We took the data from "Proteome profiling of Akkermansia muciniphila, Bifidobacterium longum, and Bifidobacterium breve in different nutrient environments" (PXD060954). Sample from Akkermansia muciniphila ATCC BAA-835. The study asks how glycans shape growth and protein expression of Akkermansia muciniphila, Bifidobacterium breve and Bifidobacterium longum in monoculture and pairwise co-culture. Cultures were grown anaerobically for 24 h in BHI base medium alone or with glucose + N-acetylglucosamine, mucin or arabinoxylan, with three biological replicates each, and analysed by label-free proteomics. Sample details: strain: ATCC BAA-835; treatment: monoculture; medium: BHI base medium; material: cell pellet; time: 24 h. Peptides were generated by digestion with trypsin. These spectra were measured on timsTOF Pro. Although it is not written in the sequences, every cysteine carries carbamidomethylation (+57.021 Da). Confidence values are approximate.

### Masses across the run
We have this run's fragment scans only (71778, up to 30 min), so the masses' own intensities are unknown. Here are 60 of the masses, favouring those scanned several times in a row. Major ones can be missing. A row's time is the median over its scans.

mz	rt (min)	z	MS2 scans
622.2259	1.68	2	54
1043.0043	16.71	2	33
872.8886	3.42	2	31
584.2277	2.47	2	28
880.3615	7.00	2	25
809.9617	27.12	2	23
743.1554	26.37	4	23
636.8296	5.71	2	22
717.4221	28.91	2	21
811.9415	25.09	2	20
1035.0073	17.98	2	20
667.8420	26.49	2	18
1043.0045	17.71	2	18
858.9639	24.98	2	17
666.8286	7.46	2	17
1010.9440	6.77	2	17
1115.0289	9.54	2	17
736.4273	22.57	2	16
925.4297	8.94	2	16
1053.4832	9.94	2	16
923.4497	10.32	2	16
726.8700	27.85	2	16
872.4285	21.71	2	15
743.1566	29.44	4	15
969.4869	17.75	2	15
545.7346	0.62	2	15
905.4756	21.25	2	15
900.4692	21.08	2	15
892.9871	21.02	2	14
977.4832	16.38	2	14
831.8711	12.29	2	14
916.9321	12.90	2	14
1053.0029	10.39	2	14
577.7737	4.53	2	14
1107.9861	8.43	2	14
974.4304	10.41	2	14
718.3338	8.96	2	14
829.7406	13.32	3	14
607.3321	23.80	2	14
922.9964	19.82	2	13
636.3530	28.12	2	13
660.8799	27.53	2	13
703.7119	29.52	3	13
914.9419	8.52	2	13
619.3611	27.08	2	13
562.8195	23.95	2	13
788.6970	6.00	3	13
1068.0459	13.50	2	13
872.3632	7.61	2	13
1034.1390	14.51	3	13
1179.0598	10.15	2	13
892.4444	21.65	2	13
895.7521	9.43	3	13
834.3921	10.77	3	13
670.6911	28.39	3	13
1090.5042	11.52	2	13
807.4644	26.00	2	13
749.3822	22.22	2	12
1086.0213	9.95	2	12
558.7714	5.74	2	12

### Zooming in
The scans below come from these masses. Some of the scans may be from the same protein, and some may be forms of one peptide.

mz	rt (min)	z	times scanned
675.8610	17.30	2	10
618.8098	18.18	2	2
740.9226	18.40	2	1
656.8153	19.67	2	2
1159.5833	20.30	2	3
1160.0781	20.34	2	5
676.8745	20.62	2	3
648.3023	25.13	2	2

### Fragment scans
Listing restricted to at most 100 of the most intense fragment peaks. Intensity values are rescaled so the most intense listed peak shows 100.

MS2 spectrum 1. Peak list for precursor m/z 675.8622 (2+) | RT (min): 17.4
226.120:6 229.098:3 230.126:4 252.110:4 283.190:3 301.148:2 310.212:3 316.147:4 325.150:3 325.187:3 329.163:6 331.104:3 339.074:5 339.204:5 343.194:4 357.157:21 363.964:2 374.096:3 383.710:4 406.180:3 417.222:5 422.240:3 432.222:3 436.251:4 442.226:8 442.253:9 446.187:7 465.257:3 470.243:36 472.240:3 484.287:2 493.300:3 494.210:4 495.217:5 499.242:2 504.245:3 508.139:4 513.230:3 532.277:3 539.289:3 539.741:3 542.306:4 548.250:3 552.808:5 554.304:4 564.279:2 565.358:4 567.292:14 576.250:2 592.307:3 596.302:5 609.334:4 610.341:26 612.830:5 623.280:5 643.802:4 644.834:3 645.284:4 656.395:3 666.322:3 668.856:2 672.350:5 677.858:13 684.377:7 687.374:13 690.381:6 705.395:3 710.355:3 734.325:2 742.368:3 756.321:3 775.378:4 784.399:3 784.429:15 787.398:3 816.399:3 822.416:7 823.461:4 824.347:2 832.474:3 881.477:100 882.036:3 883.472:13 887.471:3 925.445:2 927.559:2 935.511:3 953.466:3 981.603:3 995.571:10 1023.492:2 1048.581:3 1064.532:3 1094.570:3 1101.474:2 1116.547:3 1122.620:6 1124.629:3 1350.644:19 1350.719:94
Assignment: MPQLPPGQDVLR - 0.99
From: Polysaccharide export protein (Amuc_1414, B2UKW4)
Annotated peaks: 881.48 y8 | 1350.72 p | 470.24 b4 | 610.34 y11^2 | 357.16 b3 | 784.43 y7 | 567.29 b5 | 687.37 y6 | 329.16 a3 | 1122.62 y10 | 552.81 y10-H2O^2 | 495.22 internal PPGQD | 436.25 internal PQLP | 383.71 y7-H2O^2 | 229.10 b2 | 484.29 y4-H2O

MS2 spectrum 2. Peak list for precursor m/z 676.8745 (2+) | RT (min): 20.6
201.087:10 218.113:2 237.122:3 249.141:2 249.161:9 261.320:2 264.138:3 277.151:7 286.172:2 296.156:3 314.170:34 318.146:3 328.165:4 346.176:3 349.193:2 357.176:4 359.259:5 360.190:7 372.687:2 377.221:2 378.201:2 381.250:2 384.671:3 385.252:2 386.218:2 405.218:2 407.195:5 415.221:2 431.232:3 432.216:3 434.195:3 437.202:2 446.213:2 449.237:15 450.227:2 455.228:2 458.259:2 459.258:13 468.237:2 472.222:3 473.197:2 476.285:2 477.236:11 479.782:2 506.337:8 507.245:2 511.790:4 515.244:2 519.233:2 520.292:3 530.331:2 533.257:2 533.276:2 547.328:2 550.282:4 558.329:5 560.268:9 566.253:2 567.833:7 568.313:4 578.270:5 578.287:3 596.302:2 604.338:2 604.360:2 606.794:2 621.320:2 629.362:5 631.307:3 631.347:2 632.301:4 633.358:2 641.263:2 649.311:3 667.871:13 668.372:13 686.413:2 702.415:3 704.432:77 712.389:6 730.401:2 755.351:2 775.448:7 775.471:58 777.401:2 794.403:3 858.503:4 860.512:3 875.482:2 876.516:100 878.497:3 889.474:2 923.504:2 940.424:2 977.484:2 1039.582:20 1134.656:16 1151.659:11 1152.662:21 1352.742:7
Assignment: AELYTAPTFLVK - 0.99
From: Polysaccharide export protein (Amuc_1414, B2UKW4)
Annotated peaks: 876.52 y8 | 704.43 y6 | 775.47 y7 | 314.17 b3 | 1152.66 y10 | 1039.58 y9 | 1134.66 y10-H2O | 449.24 a4 | 459.26 internal PTFL | 668.37 p-NH3^2 | 667.87 p-H2O^2 | 477.24 b4 | 201.09 b2 | 560.27 b5-H2O | 506.34 y4 | 360.19 internal LYT-H2O | 567.83 y10-H2O^2 | 1352.74 p | 558.33 internal PTFLV | 359.26 y3 | 858.50 y8-H2O | 550.28 a5 | 328.17 internal PTF-H2O | 568.31 y10-NH3^2 | 346.18 internal PTF | 296.16 b3-H2O | 520.29 y9^2 | 631.31 b6-H2O | 649.31 b6 | 578.29 b5 | 621.32 a6 | 507.25 internal ELYT | 686.41 y6-H2O | 286.17 a3 | 378.20 internal LYT

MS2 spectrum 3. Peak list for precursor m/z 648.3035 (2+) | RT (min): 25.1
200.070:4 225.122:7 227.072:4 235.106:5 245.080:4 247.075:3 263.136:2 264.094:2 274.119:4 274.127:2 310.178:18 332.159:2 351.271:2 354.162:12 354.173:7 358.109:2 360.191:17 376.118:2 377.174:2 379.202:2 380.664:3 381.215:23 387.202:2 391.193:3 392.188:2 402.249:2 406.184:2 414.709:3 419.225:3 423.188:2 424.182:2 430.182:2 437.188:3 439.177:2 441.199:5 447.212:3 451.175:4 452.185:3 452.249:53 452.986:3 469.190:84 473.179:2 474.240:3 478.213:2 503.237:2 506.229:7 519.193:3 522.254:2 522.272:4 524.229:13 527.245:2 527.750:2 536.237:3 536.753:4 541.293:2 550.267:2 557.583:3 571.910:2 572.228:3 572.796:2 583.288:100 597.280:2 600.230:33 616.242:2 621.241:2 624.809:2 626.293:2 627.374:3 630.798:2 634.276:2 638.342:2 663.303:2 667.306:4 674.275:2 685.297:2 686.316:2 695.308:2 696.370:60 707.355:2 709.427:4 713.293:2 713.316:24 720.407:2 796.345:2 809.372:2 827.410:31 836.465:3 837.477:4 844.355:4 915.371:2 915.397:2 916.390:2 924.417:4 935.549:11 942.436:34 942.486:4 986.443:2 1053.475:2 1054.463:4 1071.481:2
Assignment: (pyro)-QIEDMLMAAYK - 0.99
From: Polysaccharide export protein (Amuc_1414, B2UKW4)
Annotated peaks: 583.29 y5 | 469.19 b4 | 696.37 y6 | 452.25 y4 | 942.44 y8 | 600.23 b5 | 827.41 y7 | 713.32 b6 | 381.22 y3 | 310.18 y2 | 354.16 b3 | 225.12 b2 | 441.20 a4 | 235.11 internal AY | 451.18 b4-H2O | 274.12 internal MAA | 1054.46 y9-NH3 | 924.42 y8-H2O | 844.36 b7 | 247.08 internal DM | 536.24 y9^2 | 387.20 internal LMAA | 695.31 b6-H2O | 376.12 internal EDM | 1053.48 y9-H2O | 1071.48 y9 | 915.40 b8 | 527.25 y9-H2O^2

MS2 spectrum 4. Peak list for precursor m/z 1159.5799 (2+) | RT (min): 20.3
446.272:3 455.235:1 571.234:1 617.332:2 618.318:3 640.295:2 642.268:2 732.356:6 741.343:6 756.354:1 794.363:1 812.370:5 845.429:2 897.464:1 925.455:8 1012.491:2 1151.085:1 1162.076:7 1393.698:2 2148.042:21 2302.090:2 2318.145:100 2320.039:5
Assignment: GIPADDATAISGQYLLDGNGTIR - 0.90
From: Polysaccharide export protein (Amuc_1414, B2UKW4)
Annotated peaks: 2318.15 p | 2148.04 y21 | 925.46 b10 | 732.36 y7 | 741.34 b8 | 812.37 b9 | 446.27 y4 | 1012.49 b11 | 845.43 y8 | 1393.70 y13 | 640.30 b7 | 617.33 y6 | 794.36 b9-H2O | 571.23 internal PADDAT | 1151.09 p-NH3^2 | 897.46 a10

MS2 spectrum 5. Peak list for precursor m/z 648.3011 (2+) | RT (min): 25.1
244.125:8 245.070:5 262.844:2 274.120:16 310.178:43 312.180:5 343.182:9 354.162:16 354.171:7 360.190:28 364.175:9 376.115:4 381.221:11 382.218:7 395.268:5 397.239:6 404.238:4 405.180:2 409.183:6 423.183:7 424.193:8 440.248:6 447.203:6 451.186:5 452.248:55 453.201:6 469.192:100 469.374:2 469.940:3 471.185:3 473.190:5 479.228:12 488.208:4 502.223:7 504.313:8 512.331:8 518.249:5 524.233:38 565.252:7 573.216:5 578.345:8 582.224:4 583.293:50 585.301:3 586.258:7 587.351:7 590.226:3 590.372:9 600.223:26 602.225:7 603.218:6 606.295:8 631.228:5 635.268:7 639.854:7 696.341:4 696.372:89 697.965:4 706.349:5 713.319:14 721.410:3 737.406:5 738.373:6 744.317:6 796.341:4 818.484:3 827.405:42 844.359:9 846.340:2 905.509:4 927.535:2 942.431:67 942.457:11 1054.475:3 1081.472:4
The same precursor as scan 3 and at about the same time. Recurring here: that scan's b6, b7, y2, y4, y5, y6, y7 and y8.
Assignment: (pyro)-QIEDMLMAAYK - 0.99
From: Polysaccharide export protein (Amuc_1414, B2UKW4)
Annotated peaks: 469.19 b4 | 696.37 y6 | 942.43 y8 | 452.25 y4 | 583.29 y5 | 310.18 y2 | 827.41 y7 | 600.22 b5 | 274.12 internal MAA | 354.16 b3 | 713.32 b6 | 844.36 b7 | 451.19 b4-H2O | 582.22 b5-H2O | 376.12 internal EDM | 1054.48 y9-NH3

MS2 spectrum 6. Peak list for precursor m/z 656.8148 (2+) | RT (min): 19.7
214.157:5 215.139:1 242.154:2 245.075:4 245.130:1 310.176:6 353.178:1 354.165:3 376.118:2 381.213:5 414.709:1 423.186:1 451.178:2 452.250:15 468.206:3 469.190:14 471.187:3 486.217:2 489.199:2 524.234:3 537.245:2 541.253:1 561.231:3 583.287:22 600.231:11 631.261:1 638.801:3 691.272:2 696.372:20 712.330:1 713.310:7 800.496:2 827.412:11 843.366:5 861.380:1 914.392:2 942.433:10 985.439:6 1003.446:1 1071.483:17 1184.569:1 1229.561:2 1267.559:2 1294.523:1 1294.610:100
Relative to scan 3, this peptide measures about 17.02 Da heavier. Shared peaks include that scan's y2, y3, y4, y5, y6, y7, y8 and y9. Shifted by that mass: scan 3's b4 to 486.22, b7 to 861.38.
Assignment: QIEDMLMAAYK - 0.99
From: Polysaccharide export protein (Amuc_1414, B2UKW4)
Annotated peaks: 583.29 y5 | 696.37 y6 | 1071.48 y9 | 452.25 y4 | 469.19 b4-NH3 | 827.41 y7 | 600.23 b5-NH3 | 942.43 y8 | 713.31 b6-NH3 | 310.18 y2 | 985.44 b9-H2O | 381.21 y3 | 843.37 b7-H2O | 214.16 a2 | 245.08 internal ED | 354.17 b3-NH3 | 468.21 b4-H2O | 489.20 internal IEDM | 376.12 internal EDM | 242.15 b2 | 486.22 b4 | 861.38 b7 | 1003.45 b9 | 712.33 b6-H2O | 353.18 b3-H2O | 245.13 internal ML | 1184.57 y10

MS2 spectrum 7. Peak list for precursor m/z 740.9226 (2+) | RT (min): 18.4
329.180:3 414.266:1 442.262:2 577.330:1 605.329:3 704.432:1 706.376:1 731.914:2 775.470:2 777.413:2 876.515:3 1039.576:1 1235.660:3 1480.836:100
Compared with scan 2, this peptide measures about 128.10 Da heavier. The peaks in common include scan 2's y6, y7, y8 and y9. Moved by the same mass: that scan's b2 to 329.18 (b3 here), b3 to 442.26 (b4 here), b4 to 605.33 (b5 here), b5 to 706.38 (b6 here), b6 to 777.41 (b7 here).
Assignment: KAELYTAPTFLVK - 0.99
From: Polysaccharide export protein (Amuc_1414, B2UKW4)
Annotated peaks: 1480.84 p | 605.33 b5 | 876.52 y8 | 329.18 b3 | 1235.66 b11 | 775.47 y7 | 731.91 p-H2O^2 | 777.41 b7 | 442.26 b4 | 1039.58 y9 | 704.43 y6 | 706.38 b6 | 577.33 a5

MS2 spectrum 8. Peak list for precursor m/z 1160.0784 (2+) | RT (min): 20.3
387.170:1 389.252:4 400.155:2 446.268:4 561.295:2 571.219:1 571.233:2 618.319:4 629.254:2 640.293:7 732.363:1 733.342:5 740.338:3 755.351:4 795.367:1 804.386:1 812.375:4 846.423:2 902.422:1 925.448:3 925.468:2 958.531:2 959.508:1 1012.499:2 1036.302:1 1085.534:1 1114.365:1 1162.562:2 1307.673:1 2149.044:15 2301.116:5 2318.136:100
Against scan 4, the neutral mass is about 1.00 Da heavier. Shared peaks include that scan's b7, b9, b10, b11 and y4. Shifted by that mass: that scan's y6 to 618.32, y7 to 733.34, y8 to 846.42, y21 to 2149.04.
Assignment: GIPADDATAISGQYLLDGN(deam)GTIR - 0.98
From: Polysaccharide export protein (Amuc_1414, B2UKW4)
Annotated peaks: 2149.04 y21 | 640.29 b7 | 733.34 y7 | 618.32 y6 | 389.25 y3 | 446.27 y4 | 812.38 b9 | 1012.50 b11 | 571.23 internal PADDAT | 925.47 b10 | 561.30 y5 | 846.42 y8 | 1307.67 y12 | 959.51 y9

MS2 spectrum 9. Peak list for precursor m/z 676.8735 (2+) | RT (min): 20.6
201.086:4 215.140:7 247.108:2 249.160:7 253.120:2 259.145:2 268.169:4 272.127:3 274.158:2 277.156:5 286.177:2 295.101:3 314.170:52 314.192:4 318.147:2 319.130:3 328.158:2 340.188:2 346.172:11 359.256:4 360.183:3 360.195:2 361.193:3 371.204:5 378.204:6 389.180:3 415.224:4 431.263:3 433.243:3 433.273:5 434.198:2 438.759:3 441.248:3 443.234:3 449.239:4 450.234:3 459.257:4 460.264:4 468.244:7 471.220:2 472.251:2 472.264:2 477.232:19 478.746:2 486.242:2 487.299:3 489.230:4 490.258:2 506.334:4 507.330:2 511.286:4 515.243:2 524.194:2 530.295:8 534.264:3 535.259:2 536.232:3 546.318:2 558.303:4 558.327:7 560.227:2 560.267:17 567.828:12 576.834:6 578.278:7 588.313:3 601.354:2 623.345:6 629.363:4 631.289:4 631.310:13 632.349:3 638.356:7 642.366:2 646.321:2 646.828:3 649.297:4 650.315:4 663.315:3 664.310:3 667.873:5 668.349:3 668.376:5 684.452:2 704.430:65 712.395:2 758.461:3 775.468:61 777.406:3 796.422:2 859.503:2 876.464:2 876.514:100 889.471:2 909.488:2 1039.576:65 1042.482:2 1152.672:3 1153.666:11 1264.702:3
Same precursor as scan 2 and at about the same time. The peaks in common include that scan's b3, b4, b5, y4, y6, y7, y8 and y9.
Assignment: AELYTAPTFLVK - 0.99
From: Polysaccharide export protein (Amuc_1414, B2UKW4)
Annotated peaks: 876.51 y8 | 704.43 y6 | 1039.58 y9 | 775.47 y7 | 314.17 b3 | 477.23 b4 | 560.27 b5-H2O | 631.31 b6-H2O | 567.83 y10-H2O^2 | 346.17 internal PTF | 558.33 internal PTFLV | 578.28 b5 | 576.83 y10^2 | 668.38 p-H2O^2 13C | 667.87 p-H2O^2 | 511.29 y9-H2O^2 | 449.24 a4 | 201.09 b2 | 506.33 y4 | 459.26 internal PTFL | 632.35 y11-H2O^2 | 438.76 y8^2 | 286.18 a3

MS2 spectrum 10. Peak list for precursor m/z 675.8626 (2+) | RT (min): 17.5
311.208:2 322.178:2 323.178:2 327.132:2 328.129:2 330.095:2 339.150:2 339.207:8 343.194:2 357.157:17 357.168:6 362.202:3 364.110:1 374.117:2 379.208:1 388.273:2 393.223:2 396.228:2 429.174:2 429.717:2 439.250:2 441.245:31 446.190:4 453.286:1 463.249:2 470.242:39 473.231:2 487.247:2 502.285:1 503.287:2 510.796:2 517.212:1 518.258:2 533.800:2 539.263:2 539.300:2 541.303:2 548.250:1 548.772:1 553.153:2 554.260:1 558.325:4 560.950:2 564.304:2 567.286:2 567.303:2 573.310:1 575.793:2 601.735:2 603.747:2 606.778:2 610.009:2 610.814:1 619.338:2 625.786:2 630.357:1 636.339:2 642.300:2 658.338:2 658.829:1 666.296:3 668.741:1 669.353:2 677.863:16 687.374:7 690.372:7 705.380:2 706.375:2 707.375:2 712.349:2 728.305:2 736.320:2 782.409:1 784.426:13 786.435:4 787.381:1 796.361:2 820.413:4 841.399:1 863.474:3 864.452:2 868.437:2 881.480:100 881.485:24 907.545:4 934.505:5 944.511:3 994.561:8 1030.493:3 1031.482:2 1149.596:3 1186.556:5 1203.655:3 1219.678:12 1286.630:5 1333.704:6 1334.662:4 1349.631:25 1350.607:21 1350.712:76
The same precursor as scan 1 and at about the same time. Shared peaks include that scan's b3, b4, b5, y6, y7 and y8.
Assignment: MPQLPPGQDVLR - 0.99
From: Polysaccharide export protein (Amuc_1414, B2UKW4)
Annotated peaks: 1350.71 p | 470.24 b4 | 441.25 y8^2 | 881.49 y8 | 357.16 b3 | 784.43 y7 | 1219.68 y11 | 994.56 y9 | 687.37 y6 | 863.47 y8-H2O | 339.15 b3-H2O | 864.45 y8-NH3 | 539.30 a5 | 567.30 b5 | 630.36 y5

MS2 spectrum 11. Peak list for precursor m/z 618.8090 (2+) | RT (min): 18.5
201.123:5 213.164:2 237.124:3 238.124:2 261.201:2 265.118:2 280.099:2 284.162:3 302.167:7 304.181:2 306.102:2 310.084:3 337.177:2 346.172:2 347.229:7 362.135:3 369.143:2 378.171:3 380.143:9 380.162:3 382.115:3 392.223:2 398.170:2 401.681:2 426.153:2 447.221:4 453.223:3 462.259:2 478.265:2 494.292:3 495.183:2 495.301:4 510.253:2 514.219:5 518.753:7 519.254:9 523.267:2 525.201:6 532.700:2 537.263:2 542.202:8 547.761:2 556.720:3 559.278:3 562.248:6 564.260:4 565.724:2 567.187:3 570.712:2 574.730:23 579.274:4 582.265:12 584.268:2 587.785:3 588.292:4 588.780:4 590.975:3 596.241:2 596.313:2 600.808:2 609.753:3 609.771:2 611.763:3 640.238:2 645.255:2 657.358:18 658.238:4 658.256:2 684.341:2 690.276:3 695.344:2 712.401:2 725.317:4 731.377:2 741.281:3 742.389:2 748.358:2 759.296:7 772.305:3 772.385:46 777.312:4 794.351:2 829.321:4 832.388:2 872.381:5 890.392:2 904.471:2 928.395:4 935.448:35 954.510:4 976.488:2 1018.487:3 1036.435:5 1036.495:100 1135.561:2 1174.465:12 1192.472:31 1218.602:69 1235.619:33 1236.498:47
Assignment: TVTYDYFSIK - 0.99
From: Polysaccharide export protein (Amuc_1414, B2UKW4)
Annotated peaks: 1036.50 y8 | 772.39 y6 | 935.45 y7 | 657.36 y5 | 380.14 internal TYD | 519.25 y8^2 13C | 347.23 y3 | 302.17 b3 | 518.75 y8^2 | 562.25 b5-H2O | 872.38 b7-H2O | 201.12 b2 | 447.22 b4-H2O | 725.32 b6-H2O | 362.14 internal TYD-H2O | 494.29 y4 | 1018.49 y8-H2O | 559.28 y9-H2O^2 | 284.16 b3-H2O | 380.16 internal YFS-H2O | 890.39 b7 | 398.17 internal YFS | 1135.56 y9

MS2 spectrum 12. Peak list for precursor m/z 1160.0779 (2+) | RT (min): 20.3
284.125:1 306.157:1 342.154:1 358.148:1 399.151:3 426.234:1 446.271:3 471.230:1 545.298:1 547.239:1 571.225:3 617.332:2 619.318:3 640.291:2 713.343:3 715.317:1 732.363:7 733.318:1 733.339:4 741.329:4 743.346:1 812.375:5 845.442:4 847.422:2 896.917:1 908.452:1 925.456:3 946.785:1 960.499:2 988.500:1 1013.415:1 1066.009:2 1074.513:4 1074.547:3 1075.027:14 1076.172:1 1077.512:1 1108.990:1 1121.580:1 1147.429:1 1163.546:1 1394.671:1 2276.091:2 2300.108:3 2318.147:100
The same precursor as scan 8 and at about the same time. A modification may sit on another residue here, which would move the fragments between the two sites. The peaks in common include scan 8's b7, b9, b10 and y4.
Assignment: GIPADDATAISGQ(deam)YLLDGNGTIR - 0.80
From: Polysaccharide export protein (Amuc_1414, B2UKW4), if the peptide is right
Annotated peaks: 1075.03 y21^2 | 732.36 y7 | 812.38 b9 | 741.33 b8 | 845.44 y8 | 446.27 y4 | 713.34 a8 | 399.15 internal PADD | 925.46 b10 | 640.29 b7 | 617.33 y6 | 1066.01 y21-H2O^2 | 1394.67 y13 | 1121.58 y10

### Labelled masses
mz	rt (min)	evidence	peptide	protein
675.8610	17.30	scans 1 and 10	MPQLPPGQDVLR	Polysaccharide export protein (B2UKW4)
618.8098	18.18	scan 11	TVTYDYFSIK	Polysaccharide export protein (B2UKW4)
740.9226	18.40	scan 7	KAELYTAPTFLVK	Polysaccharide export protein (B2UKW4)
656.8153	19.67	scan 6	QIEDMLMAAYK	Polysaccharide export protein (B2UKW4)
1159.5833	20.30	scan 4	GIPADDATAISGQYLLDGNGTIR	Polysaccharide export protein (B2UKW4)
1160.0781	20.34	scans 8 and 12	GIPADDATAISGQYLLDGN(deam)GTIR	Polysaccharide export protein (B2UKW4)
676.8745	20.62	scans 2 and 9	AELYTAPTFLVK	Polysaccharide export protein (B2UKW4)
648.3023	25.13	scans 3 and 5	(pyro)-QIEDMLMAAYK	Polysaccharide export protein (B2UKW4)

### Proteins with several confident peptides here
- Scans 1, 2, 3, 4, 5, 6, 7, 8, 9, 10 and 11: 6 peptides of Polysaccharide export protein (Amuc_1414, B2UKW4). These scans cover residues 39-73, 81-104 and 163-172 of its 201 residues. Scan 12 may belong here too.